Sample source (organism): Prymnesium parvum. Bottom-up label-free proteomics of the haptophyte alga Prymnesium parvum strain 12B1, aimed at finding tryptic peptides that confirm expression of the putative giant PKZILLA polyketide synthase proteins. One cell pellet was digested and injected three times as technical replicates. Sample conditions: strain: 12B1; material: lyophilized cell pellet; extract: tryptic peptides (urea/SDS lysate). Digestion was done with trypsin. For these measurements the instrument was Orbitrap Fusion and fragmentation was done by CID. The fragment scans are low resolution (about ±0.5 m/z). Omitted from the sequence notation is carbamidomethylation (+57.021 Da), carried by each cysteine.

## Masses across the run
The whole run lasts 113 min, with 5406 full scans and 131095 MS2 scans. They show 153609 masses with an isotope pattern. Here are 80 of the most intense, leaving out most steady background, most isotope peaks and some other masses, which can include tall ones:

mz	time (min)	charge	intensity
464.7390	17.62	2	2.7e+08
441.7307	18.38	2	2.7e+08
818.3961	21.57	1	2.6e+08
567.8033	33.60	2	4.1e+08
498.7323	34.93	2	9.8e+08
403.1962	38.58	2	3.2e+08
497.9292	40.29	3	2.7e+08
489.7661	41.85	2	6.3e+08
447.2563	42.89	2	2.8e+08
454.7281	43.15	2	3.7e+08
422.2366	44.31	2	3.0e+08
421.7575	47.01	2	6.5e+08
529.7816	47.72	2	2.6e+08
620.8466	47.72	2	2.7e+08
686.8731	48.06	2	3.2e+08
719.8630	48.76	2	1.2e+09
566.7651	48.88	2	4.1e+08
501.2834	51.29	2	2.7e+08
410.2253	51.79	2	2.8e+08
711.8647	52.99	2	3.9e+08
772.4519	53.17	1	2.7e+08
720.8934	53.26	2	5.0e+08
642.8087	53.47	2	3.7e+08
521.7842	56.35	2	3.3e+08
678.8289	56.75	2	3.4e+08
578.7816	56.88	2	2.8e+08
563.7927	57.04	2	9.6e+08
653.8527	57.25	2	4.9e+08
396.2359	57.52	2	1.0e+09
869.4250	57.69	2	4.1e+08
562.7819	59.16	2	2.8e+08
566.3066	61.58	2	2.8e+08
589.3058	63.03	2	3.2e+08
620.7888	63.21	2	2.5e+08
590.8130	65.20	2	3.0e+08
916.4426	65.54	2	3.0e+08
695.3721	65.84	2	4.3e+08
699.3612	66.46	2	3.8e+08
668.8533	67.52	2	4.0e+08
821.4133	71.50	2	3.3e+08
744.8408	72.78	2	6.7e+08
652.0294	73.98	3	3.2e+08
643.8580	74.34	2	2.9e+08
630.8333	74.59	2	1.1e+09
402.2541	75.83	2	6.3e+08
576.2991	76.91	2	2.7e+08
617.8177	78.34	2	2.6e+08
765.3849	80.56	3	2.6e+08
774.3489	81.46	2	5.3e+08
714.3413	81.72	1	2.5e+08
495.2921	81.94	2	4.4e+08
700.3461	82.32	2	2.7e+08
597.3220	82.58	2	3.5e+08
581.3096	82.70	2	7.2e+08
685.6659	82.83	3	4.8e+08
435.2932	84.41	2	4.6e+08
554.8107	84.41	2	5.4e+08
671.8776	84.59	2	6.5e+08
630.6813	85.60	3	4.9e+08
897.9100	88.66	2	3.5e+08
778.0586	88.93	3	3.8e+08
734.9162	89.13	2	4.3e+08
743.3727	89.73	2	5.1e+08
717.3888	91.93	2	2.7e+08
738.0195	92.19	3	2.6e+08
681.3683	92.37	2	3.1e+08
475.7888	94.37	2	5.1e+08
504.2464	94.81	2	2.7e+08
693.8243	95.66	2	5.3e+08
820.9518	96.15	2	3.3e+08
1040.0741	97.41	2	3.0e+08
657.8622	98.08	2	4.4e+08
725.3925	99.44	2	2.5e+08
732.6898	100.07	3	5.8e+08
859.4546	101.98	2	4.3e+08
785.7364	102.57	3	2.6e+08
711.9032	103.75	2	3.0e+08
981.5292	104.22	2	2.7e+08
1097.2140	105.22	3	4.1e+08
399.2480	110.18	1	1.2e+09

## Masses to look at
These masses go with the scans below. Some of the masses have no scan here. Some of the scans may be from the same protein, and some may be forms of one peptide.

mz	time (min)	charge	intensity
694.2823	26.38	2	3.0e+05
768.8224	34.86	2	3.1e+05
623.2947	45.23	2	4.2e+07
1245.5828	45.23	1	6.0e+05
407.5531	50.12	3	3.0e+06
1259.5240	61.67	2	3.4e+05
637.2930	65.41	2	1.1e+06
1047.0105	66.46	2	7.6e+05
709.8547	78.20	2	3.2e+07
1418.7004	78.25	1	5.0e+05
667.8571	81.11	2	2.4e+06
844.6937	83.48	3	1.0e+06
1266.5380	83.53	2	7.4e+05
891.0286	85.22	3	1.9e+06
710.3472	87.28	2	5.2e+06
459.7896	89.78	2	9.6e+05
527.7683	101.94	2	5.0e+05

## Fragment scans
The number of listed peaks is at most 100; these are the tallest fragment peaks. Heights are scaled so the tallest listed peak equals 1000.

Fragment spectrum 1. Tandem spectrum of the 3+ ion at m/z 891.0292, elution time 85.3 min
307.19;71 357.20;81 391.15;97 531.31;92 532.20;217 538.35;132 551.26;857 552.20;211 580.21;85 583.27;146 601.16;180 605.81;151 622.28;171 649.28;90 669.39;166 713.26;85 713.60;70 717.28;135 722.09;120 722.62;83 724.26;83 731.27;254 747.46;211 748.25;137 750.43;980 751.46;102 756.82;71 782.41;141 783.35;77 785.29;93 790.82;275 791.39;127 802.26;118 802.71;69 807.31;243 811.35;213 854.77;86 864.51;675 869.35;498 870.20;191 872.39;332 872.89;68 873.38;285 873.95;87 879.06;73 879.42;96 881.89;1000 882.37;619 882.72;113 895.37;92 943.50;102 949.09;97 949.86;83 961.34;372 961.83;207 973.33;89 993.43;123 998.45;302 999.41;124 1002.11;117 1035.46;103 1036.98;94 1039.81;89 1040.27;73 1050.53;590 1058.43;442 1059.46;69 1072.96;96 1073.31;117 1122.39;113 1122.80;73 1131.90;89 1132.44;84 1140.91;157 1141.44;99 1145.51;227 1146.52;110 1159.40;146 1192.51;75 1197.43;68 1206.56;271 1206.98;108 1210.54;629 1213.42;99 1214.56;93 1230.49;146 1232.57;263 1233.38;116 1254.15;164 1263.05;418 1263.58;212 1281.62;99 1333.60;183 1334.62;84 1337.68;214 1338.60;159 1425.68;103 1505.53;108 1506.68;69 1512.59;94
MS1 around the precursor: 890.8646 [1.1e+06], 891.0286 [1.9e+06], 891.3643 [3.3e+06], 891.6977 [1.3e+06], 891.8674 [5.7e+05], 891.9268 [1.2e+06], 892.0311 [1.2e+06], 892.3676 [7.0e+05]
Call: DTHESCAAWTSSGACGENPDFMLK, 0.99
From: ShKT domain-containing protein (AB1Y20_019790, A0AB34JVN0)
Peaks accounted for: 391.15 is y3, 538.35 is y4, 750.43 is y6, 864.51 is y7, 993.43 is y8, 1050.53 is y9, 1210.54 is y10, 605.81 is y10²⁺, 1281.62 is y11, 1425.68 is y13, 713.60 is y13²⁺, 1512.59 is y14, 756.82 is y14²⁺, 807.31 is y15²⁺, 872.39 is b8, 1058.43 is b9, 580.21 is b10²⁺, 1333.60 is b12, 731.27 is b14²⁺, 811.35 is b15²⁺, 961.34 is b18²⁺, 1140.91 is b21²⁺, 1206.56 is b22²⁺, 1263.05 is b23²⁺, 1192.51 is y10-H2O, 1040.27 is b9-H2O, 895.37 is b17-H2O²⁺, 1197.43 is b22-H2O²⁺, 1254.15 is b23-H2O²⁺, 1159.40 is b10 or y21²⁺, 751.46 is y6 M+1, 1059.46 is b9 M+1, 1334.62 is b12 M+1

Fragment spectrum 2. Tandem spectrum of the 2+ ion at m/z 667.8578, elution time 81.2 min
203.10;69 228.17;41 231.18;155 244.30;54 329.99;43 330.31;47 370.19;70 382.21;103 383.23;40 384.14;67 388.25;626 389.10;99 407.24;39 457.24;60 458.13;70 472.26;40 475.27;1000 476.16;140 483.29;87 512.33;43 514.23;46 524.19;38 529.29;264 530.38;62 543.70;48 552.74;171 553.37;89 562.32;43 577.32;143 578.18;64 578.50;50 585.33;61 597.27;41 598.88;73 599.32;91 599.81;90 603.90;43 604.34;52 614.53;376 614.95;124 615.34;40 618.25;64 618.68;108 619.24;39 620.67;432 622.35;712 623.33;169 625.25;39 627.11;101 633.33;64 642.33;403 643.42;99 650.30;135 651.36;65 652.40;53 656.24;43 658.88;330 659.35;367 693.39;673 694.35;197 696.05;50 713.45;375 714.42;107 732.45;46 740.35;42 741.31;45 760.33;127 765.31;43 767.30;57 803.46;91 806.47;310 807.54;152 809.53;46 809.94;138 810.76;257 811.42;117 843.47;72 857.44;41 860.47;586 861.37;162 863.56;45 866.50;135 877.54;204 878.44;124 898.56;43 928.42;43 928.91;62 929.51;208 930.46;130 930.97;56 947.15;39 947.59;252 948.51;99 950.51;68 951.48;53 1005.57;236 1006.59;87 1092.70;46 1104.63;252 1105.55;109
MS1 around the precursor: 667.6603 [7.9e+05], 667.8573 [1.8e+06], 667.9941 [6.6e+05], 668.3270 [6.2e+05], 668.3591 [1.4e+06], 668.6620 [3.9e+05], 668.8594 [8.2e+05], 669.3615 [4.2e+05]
Call: VMVQALAFSPSGK, 0.99
From: Cilia- and flagella-associated protein 52 (AB1Y20_020714, A0AB34JYV6)
Peaks accounted for: 388.25 is y4, 475.27 is y5, 622.35 is y6, 693.39 is y7, 806.47 is y8, 877.54 is y9, 1005.57 is y10, 1104.63 is y11, 552.74 is y11²⁺, 231.18 is b2, 330.31 is b3, 529.29 is b5, 642.33 is b6, 713.45 is b7, 860.47 is b8, 947.59 is b9, 370.19 is y4-H2O, 457.24 is y5-H2O, 604.34 is y6-H2O, 512.33 is b5-NH3, 843.47 is b8-NH3, 929.51 is b9-H2O, 203.10 is a2, 659.35 is prec-H2O²⁺, 389.10 is y4 M+1, 476.16 is y5 M+1, 530.38 is b5 M+1, 623.33 is y6 M+1, 643.42 is b6 M+1, 694.35 is y7 M+1, 714.42 is b7 M+1, 807.54 is y8 M+1, 861.37 is b8 M+1, 878.44 is y9 M+1, 948.51 is b9 M+1, 1006.59 is y10 M+1, 1105.55 is y11 M+1

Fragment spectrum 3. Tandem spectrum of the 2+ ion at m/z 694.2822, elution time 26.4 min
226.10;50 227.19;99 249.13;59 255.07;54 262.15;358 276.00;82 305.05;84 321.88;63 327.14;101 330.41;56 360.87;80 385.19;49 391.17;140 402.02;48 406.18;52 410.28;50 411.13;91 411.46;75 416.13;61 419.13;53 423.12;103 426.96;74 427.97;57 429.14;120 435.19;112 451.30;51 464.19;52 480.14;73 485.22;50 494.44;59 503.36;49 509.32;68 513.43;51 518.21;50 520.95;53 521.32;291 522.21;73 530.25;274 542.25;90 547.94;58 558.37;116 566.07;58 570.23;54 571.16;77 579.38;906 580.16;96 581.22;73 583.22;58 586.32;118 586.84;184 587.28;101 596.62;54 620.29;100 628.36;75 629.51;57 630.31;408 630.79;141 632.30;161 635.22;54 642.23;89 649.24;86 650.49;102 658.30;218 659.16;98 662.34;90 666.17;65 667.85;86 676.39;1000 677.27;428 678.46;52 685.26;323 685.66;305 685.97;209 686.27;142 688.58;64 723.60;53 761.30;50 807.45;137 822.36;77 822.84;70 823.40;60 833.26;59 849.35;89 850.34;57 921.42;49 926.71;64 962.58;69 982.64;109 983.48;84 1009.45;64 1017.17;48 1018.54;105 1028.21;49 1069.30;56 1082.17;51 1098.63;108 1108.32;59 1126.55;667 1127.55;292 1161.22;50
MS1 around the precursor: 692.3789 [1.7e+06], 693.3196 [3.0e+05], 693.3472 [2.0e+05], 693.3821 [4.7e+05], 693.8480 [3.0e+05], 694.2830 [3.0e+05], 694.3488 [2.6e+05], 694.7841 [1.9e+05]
Call: TCGSCTTVCVDK, 0.99
From: ShKT domain-containing protein (AB1Y20_019790, A0AB34JVN0)
Peaks accounted for: 521.32 is y4, 620.29 is y5, 982.64 is y8, 1126.55 is y10, 406.18 is b4, 503.36 is y4-H2O, 649.24 is b6-H2O, 849.35 is b8-H2O, 1009.45 is b9-H2O, 262.15 is b2 or y2, 685.26 is prec-H2O²⁺, 522.21 is y4 M+1, 850.34 is b8-H2O M+1, 983.48 is y8 M+1, 1127.55 is y10 M+1

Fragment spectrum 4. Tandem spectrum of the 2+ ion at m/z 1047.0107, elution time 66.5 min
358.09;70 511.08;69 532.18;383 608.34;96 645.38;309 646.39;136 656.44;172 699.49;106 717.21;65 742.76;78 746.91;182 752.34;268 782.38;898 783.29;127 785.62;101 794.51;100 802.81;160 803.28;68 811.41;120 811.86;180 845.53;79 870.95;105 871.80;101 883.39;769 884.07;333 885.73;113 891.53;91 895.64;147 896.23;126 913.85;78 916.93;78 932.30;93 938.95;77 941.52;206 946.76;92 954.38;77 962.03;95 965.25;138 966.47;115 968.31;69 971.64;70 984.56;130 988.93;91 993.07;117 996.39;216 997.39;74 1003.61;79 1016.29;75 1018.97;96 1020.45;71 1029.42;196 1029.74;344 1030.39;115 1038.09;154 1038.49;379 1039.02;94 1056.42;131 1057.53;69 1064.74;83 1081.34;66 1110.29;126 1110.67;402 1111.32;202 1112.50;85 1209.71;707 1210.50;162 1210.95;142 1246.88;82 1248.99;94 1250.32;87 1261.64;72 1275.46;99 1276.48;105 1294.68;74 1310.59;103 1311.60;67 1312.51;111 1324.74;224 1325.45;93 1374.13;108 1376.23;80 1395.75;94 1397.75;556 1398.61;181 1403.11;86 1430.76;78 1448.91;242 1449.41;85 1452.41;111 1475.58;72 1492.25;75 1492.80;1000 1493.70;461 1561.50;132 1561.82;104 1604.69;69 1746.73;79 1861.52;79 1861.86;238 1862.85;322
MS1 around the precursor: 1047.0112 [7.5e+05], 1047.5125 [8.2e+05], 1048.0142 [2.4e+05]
Call: IVDGSEPADVNTLHINADGR, 0.99
From: Cilia- and flagella-associated protein 52 (AB1Y20_020714, A0AB34JYV6)
Peaks accounted for: 532.18 is y5, 645.38 is y6, 782.38 is y7, 895.64 is y8, 996.39 is y9, 1110.67 is y10, 1209.71 is y11, 1324.74 is y12, 1395.75 is y13, 1492.80 is y14, 746.91 is y14²⁺, 811.41 is y15²⁺, 883.39 is y17²⁺, 1448.91 is b14, 1561.82 is b15, 1746.73 is b17, 1861.86 is b18, 1604.69 is y15-NH3, 1294.68 is b13-NH3, 1430.76 is b14-H2O, 1038.49 is prec-H2O²⁺, 646.39 is y6 M+1, 783.29 is y7 M+1, 997.39 is y9 M+1, 1493.70 is y14 M+1

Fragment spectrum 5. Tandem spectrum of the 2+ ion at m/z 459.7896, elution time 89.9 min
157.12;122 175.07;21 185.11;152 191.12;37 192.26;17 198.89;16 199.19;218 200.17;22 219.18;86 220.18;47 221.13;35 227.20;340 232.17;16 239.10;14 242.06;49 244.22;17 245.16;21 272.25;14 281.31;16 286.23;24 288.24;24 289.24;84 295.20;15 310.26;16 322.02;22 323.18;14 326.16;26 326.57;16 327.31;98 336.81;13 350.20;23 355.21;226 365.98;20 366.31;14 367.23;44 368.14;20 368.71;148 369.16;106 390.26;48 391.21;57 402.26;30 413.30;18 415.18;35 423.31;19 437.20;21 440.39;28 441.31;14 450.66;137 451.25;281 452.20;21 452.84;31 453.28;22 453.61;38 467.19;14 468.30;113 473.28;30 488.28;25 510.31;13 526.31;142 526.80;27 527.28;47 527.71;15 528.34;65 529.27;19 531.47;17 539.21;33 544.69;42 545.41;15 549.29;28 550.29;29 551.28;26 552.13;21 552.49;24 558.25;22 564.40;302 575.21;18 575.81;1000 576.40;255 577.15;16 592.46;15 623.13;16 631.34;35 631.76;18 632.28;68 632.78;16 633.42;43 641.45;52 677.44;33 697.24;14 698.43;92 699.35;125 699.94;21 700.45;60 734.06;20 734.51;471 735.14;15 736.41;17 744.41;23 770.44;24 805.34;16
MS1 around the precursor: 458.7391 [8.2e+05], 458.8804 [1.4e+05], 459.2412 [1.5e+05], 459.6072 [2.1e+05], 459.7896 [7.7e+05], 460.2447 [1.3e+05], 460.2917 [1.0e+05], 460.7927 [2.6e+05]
Call: AIGLLYLR, 0.99
From: Pre-mRNA-splicing factor 38 (AB1Y20_010256, A0AB34K4N3)
Peaks accounted for: 175.07 is y1, 288.24 is y2, 451.25 is y3, 564.40 is y4, 677.44 is y5, 734.51 is y6, 185.11 is b2, 242.06 is b3, 355.21 is b4, 468.30 is b5, 631.34 is b6, 744.41 is b7, 157.12 is a2 or y1-H2O, 450.66 is prec-H2O²⁺, 452.20 is y3 M+1

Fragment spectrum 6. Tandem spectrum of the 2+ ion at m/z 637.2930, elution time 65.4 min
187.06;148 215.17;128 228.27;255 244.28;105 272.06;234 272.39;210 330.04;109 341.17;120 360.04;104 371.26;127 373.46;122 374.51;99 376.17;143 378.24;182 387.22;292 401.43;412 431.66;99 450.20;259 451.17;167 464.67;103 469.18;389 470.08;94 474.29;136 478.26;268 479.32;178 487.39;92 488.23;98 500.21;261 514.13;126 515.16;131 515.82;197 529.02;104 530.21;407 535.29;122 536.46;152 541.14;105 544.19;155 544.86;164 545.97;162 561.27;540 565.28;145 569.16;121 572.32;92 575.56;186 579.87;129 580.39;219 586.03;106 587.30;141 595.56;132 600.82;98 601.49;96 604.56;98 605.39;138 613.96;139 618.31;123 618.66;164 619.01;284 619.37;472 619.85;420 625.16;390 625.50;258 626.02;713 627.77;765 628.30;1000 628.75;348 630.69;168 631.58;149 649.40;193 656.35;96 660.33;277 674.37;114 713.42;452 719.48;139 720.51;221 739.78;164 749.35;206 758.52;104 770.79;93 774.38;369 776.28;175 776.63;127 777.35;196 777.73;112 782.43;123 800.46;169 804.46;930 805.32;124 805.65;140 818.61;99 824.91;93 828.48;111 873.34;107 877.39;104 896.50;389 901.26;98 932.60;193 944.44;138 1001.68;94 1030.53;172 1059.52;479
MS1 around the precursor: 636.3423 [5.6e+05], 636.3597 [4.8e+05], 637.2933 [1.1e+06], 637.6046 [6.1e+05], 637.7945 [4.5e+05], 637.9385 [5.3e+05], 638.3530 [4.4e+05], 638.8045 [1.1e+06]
Call: [Formyl]-TEAGLNVCEPR, 0.90
From: ShKT domain-containing protein (AB1Y20_020673, A0AB34JXV7)
Peaks accounted for: 401.43 is y3, 561.27 is y4, 660.33 is y5, 774.38 is y6, 944.44 is y8, 387.22 is b4, 500.21 is b5, 713.42 is b7, 873.34 is b8, 628.30 is prec-H2O²⁺

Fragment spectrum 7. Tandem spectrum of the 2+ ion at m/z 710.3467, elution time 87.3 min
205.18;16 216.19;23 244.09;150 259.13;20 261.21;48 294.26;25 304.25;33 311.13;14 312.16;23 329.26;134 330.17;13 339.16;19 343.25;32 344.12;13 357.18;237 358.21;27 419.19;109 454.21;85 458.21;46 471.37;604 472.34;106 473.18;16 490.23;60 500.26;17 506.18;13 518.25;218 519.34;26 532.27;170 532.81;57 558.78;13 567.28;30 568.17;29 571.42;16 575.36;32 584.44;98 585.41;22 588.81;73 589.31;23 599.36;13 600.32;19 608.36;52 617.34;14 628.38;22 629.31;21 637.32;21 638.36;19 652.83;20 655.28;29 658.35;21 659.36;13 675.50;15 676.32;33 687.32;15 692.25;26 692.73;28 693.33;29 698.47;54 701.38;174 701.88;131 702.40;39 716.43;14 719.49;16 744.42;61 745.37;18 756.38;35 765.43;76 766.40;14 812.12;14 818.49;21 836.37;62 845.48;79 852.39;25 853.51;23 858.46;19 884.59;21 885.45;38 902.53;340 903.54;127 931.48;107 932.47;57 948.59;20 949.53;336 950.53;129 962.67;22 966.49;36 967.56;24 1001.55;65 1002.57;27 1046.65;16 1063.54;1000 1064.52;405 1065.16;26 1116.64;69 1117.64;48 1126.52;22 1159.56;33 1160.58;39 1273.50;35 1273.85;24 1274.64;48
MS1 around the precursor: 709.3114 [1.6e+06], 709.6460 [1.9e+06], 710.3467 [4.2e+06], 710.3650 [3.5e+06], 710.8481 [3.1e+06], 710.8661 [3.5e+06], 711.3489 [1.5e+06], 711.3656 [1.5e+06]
Call: N[Deamidated]GALPNSPTLCFK, 0.85 or N[Deamidated]GALNPSPTLCFK, 0.15
The peaks leave doubt about the order of one residue pair.
From: ShKT domain-containing protein (AB1Y20_020673, A0AB34JXV7)
Peaks accounted for, taking the likeliest candidate: 294.26 is y2, 567.28 is y4, 765.43 is y6, 852.39 is y7, 1063.54 is y9, 532.27 is y9²⁺, 588.81 is y10²⁺, 244.09 is b3, 357.18 is b4, 655.28 is b7, 1126.52 is b11, 1273.50 is b12, 1159.56 is y10-NH3, 637.32 is b7-H2O, 836.37 is b9-NH3, 216.19 is a3, 329.26 is a4, 454.21 is y3 or b5, 949.53 is b10-NH3 or y8-NH3, 701.38 is prec-H2O²⁺, 358.21 is b4 M+1, 766.40 is y6 M+1, 1064.52 is y9 M+1

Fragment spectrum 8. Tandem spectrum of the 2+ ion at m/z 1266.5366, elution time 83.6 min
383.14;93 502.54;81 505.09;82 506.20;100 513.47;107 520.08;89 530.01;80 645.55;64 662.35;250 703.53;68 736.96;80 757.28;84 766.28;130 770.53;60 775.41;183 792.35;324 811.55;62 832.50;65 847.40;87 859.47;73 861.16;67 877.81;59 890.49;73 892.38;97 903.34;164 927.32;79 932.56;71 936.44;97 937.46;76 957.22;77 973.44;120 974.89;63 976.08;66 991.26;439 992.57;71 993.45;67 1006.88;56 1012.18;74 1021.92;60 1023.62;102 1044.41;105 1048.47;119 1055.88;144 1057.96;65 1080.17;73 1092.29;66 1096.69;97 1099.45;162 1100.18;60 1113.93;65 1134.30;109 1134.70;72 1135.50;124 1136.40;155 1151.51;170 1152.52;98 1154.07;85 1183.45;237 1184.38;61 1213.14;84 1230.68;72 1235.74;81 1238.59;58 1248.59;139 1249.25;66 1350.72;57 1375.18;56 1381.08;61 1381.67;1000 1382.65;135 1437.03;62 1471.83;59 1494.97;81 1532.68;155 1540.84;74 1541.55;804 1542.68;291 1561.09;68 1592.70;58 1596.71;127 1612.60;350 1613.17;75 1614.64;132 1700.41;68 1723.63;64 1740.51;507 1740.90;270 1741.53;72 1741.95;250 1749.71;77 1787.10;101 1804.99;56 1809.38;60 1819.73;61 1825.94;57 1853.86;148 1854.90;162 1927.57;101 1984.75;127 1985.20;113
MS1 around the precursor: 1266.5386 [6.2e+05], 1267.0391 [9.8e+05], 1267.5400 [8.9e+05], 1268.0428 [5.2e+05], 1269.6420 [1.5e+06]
Call: SNQAFMIQACPTSCGLCTPTCK, 0.99
From: ShKT domain-containing protein (AB1Y20_019790, A0AB34JVN0)
Peaks accounted for: 505.09 is y4, 766.28 is y6, 936.44 is y8, 1183.45 is y10, 1381.67 is y12, 1541.55 is y13, 1612.60 is y14, 1740.51 is y15, 1853.86 is y16, 927.32 is y16²⁺, 1984.75 is y17, 792.35 is b7, 991.26 is b9, 1151.51 is b10, 1248.59 is b11, 1596.71 is b14, 1723.63 is y15-NH3, 383.14 is b4-H2O, 662.35 is b6-NH3, 775.41 is b7-NH3, 903.34 is b8-NH3, 973.44 is b9-H2O, 1134.30 is b10-NH3, 1230.68 is b11-H2O, 1749.71 is b16-NH3, 892.38 is a8, 1152.52 is b10 M+1, 1184.38 is y10 M+1, 1382.65 is y12 M+1, 1542.68 is y13 M+1, 1854.90 is y16 M+1

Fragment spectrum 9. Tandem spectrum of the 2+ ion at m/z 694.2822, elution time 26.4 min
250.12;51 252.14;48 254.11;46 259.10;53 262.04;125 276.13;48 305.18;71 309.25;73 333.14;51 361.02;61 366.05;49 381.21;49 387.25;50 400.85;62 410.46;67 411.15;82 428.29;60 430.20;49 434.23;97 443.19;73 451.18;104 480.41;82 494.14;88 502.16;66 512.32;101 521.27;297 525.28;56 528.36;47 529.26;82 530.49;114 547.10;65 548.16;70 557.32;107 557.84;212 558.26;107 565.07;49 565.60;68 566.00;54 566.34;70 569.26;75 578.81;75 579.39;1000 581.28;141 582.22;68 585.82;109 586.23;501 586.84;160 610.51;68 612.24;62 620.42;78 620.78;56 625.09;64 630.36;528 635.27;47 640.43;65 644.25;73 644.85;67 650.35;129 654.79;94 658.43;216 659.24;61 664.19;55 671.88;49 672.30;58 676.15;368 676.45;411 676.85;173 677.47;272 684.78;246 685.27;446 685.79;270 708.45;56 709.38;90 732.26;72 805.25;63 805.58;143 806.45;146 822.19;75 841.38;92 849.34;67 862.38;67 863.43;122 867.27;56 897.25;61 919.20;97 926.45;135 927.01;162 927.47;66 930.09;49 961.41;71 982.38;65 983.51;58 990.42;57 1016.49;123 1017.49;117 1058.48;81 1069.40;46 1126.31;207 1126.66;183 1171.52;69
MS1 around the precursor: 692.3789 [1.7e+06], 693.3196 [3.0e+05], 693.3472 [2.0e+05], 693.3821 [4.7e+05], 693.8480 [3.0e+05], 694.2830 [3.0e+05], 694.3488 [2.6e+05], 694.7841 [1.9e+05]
Same precursor as scan 3 and at about the same time. The peaks in common include that scan's y4, y5 and y8.
Call: TCGSCTTVCVDK, 0.90
From: ShKT domain-containing protein (AB1Y20_019790, A0AB34JVN0)
Peaks accounted for: 521.27 is y4, 620.42 is y5, 982.38 is y8, 1069.40 is y9, 566.00 is b5, 867.27 is b8, 548.16 is b5-H2O, 849.34 is b8-H2O, 262.04 is b2 or y2, 1126.31 is b10 or y10, 685.27 is prec-H2O²⁺

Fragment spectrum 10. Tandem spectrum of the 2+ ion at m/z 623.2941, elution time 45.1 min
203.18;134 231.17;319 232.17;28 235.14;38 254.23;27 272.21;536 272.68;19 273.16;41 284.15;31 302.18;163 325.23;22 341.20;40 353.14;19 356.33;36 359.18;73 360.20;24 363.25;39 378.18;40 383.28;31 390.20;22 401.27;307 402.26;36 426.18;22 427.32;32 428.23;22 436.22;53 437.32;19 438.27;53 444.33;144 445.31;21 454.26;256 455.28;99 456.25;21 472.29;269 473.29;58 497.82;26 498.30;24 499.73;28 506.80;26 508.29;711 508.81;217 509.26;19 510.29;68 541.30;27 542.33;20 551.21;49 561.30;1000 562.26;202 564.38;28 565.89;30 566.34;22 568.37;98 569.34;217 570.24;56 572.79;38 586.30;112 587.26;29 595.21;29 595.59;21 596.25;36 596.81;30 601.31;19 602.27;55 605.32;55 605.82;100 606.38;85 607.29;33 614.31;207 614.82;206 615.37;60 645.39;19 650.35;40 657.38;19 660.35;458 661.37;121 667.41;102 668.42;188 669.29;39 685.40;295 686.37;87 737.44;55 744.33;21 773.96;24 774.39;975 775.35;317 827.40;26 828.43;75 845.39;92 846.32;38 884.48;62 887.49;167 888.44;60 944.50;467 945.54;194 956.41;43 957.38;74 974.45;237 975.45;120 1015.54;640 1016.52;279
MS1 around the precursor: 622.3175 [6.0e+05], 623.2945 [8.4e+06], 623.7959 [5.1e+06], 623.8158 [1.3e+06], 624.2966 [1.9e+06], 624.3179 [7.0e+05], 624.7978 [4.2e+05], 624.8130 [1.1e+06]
Relative to scan 6, the neutral mass is about 28.00 Da lighter. Recurring here: that scan's y3, y4, y5, y6 and y8. Shifted by that mass: scan 6's b4 to 359.18, b5 to 472.29, b7 to 685.40, b8 to 845.39.
Call: TEAGLNVCEPR, 0.99
From: ShKT domain-containing protein (AB1Y20_020673, A0AB34JXV7)
Peaks accounted for: 272.21 is y2, 401.27 is y3, 561.30 is y4, 660.35 is y5, 774.39 is y6, 887.49 is y7, 944.50 is y8, 1015.54 is y9, 508.29 is y9²⁺, 231.17 is b2, 302.18 is b3, 359.18 is b4, 472.29 is b5, 586.30 is b6, 685.40 is b7, 845.39 is b8, 974.45 is b9, 254.23 is y2-H2O, 383.28 is y3-H2O, 284.15 is b3-H2O, 341.20 is b4-H2O, 454.26 is b5-H2O, 568.37 is b6-H2O, 569.34 is b6-NH3, 667.41 is b7-H2O, 668.42 is b7-NH3, 827.40 is b8-H2O, 828.43 is b8-NH3, 956.41 is b9-H2O, 957.38 is b9-NH3, 203.18 is a2, 444.33 is y7²⁺ or a5, 614.31 is prec-H2O²⁺, 360.20 is b4 M+1, 402.26 is y3 M+1, 455.28 is b5-H2O M+1, 473.29 is b5 M+1, 562.26 is y4 M+1, 570.24 is b6-NH3 M+1, 587.26 is b6 M+1, 661.37 is y5 M+1, 669.29 is b7-NH3 M+1, 686.37 is b7 M+1, 775.35 is y6 M+1, 846.32 is b8 M+1, 888.44 is y7 M+1, 945.54 is y8 M+1, 975.45 is b9 M+1, 1016.52 is y9 M+1

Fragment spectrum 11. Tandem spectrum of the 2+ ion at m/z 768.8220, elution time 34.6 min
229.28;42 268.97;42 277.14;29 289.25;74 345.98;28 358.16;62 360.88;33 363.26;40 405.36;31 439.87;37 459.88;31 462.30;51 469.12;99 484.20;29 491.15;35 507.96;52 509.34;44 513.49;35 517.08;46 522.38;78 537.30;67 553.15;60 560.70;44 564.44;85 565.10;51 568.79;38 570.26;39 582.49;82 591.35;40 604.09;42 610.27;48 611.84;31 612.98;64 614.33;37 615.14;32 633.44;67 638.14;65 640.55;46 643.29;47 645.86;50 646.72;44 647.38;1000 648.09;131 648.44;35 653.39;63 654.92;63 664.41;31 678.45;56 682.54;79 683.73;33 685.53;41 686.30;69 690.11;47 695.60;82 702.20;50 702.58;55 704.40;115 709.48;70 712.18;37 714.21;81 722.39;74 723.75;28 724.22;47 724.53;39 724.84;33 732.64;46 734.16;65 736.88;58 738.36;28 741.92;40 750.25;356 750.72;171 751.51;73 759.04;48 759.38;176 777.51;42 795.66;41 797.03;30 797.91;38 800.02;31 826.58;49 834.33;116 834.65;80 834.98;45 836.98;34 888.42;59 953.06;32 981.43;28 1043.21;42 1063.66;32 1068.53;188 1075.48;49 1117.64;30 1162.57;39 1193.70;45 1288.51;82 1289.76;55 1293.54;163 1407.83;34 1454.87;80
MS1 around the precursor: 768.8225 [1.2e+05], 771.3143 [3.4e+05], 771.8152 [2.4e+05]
Call: NEPQSFGEGEGEEK, 0.99
From: Pre-mRNA-splicing factor 38 (AB1Y20_010256, A0AB34K4N3)
Peaks accounted for: 405.36 is y3, 462.30 is y4, 591.35 is y5, 648.09 is y6, 834.33 is y8, 981.43 is y9, 1068.53 is y10, 1293.54 is y12, 647.38 is y12²⁺, 469.12 is b4, 1075.48 is b10, 759.38 is y7-H2O, 686.30 is b6-NH3

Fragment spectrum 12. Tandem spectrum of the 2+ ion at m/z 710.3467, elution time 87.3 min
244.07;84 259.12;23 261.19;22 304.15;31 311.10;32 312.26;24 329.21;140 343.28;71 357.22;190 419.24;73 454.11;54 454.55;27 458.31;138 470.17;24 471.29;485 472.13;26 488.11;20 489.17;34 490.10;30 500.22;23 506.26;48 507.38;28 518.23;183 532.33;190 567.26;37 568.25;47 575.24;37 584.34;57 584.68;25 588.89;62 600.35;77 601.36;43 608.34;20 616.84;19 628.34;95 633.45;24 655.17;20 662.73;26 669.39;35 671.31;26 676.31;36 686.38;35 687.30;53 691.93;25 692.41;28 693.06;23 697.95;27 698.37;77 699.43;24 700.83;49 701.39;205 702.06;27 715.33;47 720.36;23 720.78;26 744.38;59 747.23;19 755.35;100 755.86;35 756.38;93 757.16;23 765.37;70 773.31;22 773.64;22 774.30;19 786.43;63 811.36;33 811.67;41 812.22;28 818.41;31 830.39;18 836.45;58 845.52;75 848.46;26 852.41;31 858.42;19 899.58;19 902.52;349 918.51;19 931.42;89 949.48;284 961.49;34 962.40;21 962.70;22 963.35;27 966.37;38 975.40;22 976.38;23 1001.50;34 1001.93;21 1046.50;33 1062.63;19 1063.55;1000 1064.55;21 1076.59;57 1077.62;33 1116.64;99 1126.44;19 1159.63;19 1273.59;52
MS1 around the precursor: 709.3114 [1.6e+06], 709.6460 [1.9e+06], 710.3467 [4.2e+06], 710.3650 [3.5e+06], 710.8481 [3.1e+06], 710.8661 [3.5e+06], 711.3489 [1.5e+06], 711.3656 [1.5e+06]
The same precursor as scan 7 and at about the same time. Recurring here: scan 7's b7, b11, b12, y4, y6, y7, y9 and y9²⁺.
Call: N[Deamidated]GALPNSPTLCFK, 0.95
From: ShKT domain-containing protein (AB1Y20_020673, A0AB34JXV7)
Peaks accounted for: 567.26 is y4, 765.37 is y6, 852.41 is y7, 1063.55 is y9, 532.33 is y9²⁺, 244.07 is b3, 357.22 is b4, 568.25 is b6, 655.17 is b7, 1126.44 is b11, 1273.59 is b12, 1046.50 is y9-NH3, 836.45 is b9-NH3, 329.21 is a4, 949.48 is b10-NH3 or y8-NH3, 701.39 is prec-H2O²⁺, 1064.55 is y9 M+1

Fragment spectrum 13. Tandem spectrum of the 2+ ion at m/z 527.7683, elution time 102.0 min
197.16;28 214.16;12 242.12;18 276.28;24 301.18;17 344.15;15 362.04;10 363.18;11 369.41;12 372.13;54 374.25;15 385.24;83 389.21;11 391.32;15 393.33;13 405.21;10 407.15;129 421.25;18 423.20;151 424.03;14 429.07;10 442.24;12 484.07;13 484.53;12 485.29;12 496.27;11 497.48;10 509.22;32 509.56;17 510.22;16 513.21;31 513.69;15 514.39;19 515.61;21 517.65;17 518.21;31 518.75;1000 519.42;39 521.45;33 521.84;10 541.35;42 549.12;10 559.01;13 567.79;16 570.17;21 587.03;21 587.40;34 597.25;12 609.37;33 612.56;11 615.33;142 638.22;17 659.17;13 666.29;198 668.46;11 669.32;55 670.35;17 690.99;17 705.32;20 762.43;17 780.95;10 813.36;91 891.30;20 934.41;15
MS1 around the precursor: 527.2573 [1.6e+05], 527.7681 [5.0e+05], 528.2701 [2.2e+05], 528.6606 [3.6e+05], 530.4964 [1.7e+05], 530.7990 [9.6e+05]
Call: QLFGWFEK, 0.85
From: Pre-mRNA-splicing factor 38 (AB1Y20_010256, A0AB34K4N3)
Peaks accounted for: 276.28 is y2, 423.20 is y3, 609.37 is y4, 666.29 is y5, 813.36 is y6, 407.15 is y6²⁺, 372.13 is b3-NH3, 615.33 is b5-NH3, 891.30 is b7-NH3, 518.75 is prec-H2O²⁺, 424.03 is y3 M+1

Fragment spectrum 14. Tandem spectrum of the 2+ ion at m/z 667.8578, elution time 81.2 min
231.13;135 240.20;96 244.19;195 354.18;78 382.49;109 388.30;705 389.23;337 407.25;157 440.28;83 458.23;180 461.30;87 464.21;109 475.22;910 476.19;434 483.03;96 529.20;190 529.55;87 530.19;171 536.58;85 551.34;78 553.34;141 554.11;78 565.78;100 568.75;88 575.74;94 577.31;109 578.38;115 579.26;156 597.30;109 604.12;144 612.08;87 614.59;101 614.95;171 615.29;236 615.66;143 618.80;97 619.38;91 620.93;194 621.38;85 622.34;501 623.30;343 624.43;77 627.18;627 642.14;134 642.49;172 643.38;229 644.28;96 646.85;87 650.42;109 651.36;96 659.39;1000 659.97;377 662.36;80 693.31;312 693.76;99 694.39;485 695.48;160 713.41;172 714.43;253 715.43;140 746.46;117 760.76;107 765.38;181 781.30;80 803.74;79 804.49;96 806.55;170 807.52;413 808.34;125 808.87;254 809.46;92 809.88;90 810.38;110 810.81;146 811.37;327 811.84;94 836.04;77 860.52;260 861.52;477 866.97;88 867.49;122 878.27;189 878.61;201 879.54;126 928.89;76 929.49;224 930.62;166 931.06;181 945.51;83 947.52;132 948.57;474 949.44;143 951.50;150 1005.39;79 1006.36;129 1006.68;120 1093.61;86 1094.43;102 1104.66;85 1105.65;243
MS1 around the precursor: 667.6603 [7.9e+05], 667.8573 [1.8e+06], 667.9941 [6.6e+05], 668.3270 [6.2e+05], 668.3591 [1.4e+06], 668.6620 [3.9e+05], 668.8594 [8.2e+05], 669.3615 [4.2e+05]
Same precursor as scan 2 and at about the same time. The peaks in common include that scan's b8, b9, y4, y5, y6, y7, y8 and y11.
Call: VMVQALAFSPSGK, 0.99
From: Cilia- and flagella-associated protein 52 (AB1Y20_020714, A0AB34JYV6)
Peaks accounted for: 388.30 is y4, 475.22 is y5, 622.34 is y6, 693.31 is y7, 806.55 is y8, 1104.66 is y11, 231.13 is b2, 458.23 is b4, 529.20 is b5, 713.41 is b7, 860.52 is b8, 947.52 is b9, 440.28 is b4-H2O, 929.49 is b9-H2O, 930.62 is b9-H2O M+1

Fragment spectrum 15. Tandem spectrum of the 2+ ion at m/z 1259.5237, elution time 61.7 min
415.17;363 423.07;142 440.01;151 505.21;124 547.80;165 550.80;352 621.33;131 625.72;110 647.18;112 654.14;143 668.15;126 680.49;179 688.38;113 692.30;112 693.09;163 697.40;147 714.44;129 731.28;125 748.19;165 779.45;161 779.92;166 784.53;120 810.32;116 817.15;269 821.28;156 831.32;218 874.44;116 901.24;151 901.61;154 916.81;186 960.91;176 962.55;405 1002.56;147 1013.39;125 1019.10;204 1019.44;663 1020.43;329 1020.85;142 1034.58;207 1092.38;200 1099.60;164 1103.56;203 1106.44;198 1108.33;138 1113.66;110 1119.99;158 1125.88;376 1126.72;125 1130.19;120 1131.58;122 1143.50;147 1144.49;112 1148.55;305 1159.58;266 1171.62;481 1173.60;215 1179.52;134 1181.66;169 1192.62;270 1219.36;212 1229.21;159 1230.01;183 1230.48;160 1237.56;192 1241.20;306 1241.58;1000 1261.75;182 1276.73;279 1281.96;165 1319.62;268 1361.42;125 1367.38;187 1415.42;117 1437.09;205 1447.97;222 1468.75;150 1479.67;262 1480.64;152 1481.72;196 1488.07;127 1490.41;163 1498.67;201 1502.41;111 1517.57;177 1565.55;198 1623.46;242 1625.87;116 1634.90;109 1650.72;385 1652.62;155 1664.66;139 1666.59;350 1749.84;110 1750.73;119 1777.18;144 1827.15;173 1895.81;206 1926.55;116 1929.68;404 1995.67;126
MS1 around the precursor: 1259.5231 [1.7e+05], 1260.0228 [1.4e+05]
Call: TCGSCTTVCVDKEPACADWATK via the M+1 peak, 0.99
From: ShKT domain-containing protein (AB1Y20_019790, A0AB34JVN0)
Peaks accounted for: 505.21 is y4, 1019.44 is y9, 1148.55 is y10, 1276.73 is y11, 1650.72 is y14, 1749.84 is y15, 1241.58 is b11, 1498.67 is b13, 1666.59 is b15, 1108.33 is b10-H2O, 1995.67 is b18-NH3, 1020.43 is y9 M+1, 1750.73 is y15 M+1

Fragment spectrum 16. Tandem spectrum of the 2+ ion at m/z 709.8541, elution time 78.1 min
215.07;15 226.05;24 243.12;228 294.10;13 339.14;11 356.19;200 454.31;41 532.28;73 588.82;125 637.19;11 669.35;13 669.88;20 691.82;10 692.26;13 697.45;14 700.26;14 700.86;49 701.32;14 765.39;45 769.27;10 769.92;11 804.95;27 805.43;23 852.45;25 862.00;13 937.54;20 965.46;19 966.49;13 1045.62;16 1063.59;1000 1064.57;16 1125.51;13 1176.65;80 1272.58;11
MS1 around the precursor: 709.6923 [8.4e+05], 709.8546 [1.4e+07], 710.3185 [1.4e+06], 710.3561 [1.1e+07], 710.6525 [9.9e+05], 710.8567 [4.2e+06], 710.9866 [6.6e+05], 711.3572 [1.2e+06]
Relative to scan 7, the neutral mass is about 0.99 Da lighter. The peaks in common include that scan's y6, y9, y9²⁺ and y10²⁺.
Call: NGALPNSPTLCFK, 0.99
From: ShKT domain-containing protein (AB1Y20_020673, A0AB34JXV7)
Peaks accounted for: 454.31 is y3, 765.39 is y6, 1063.59 is y9, 532.28 is y9²⁺, 1176.65 is y10, 588.82 is y10²⁺, 243.12 is b3, 356.19 is b4, 1125.51 is b11, 1272.58 is b12, 226.05 is b3-NH3, 339.14 is b4-NH3, 937.54 is a10, 700.86 is prec-H2O²⁺, 1064.57 is y9 M+1

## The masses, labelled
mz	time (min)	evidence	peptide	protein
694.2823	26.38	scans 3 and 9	TCGSCTTVCVDK	ShKT domain-containing protein (A0AB34JVN0)
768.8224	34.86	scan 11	NEPQSFGEGEGEEK	Pre-mRNA-splicing factor 38 (A0AB34K4N3)
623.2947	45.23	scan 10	TEAGLNVCEPR	ShKT domain-containing protein (A0AB34JXV7)
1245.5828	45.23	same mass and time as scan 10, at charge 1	TEAGLNVCEPR	ShKT domain-containing protein (A0AB34JXV7)
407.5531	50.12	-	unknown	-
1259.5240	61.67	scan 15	TCGSCTTVCVDKEPACADWATK via the M+1 peak	ShKT domain-containing protein (A0AB34JVN0)
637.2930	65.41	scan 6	[Formyl]-TEAGLNVCEPR	ShKT domain-containing protein (A0AB34JXV7)
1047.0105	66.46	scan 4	IVDGSEPADVNTLHINADGR	Cilia- and flagella-associated protein 52 (A0AB34JYV6)
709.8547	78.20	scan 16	NGALPNSPTLCFK	ShKT domain-containing protein (A0AB34JXV7)
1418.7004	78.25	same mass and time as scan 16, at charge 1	NGALPNSPTLCFK	ShKT domain-containing protein (A0AB34JXV7)
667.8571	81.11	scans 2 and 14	VMVQALAFSPSGK	Cilia- and flagella-associated protein 52 (A0AB34JYV6)
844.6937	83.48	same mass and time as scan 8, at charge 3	SNQAFMIQACPTSCGLCTPTCK	ShKT domain-containing protein (A0AB34JVN0)
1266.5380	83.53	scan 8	SNQAFMIQACPTSCGLCTPTCK	ShKT domain-containing protein (A0AB34JVN0)
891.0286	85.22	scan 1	DTHESCAAWTSSGACGENPDFMLK	ShKT domain-containing protein (A0AB34JVN0)
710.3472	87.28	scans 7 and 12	N[Deamidated]GALPNSPTLCFK	ShKT domain-containing protein (A0AB34JXV7)
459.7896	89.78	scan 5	AIGLLYLR	Pre-mRNA-splicing factor 38 (A0AB34K4N3)
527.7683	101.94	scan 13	QLFGWFEK	Pre-mRNA-splicing factor 38 (A0AB34K4N3)

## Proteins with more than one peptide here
- Scans 1, 3, 8, 9 and 15: 4 peptides of ShKT domain-containing protein (AB1Y20_019790, A0AB34JVN0). These scans cover residues 81-126 and 208-229 of its 261 residues.
- Scans 2, 4 and 14: 2 peptides of Cilia- and flagella-associated protein 52 (AB1Y20_020714, A0AB34JYV6). These scans cover residues 110-122 and 549-568 of its 633 residues.
- Scans 5, 11 and 13: 3 peptides of Pre-mRNA-splicing factor 38 (AB1Y20_010256, A0AB34K4N3). These scans cover residues 22-35, 153-160 and 167-174 of its 480 residues.
- Scans 6, 7, 10, 12 and 16: 2 peptides of ShKT domain-containing protein (AB1Y20_020673, A0AB34JXV7). These scans cover residues 208-231 of its 317 residues.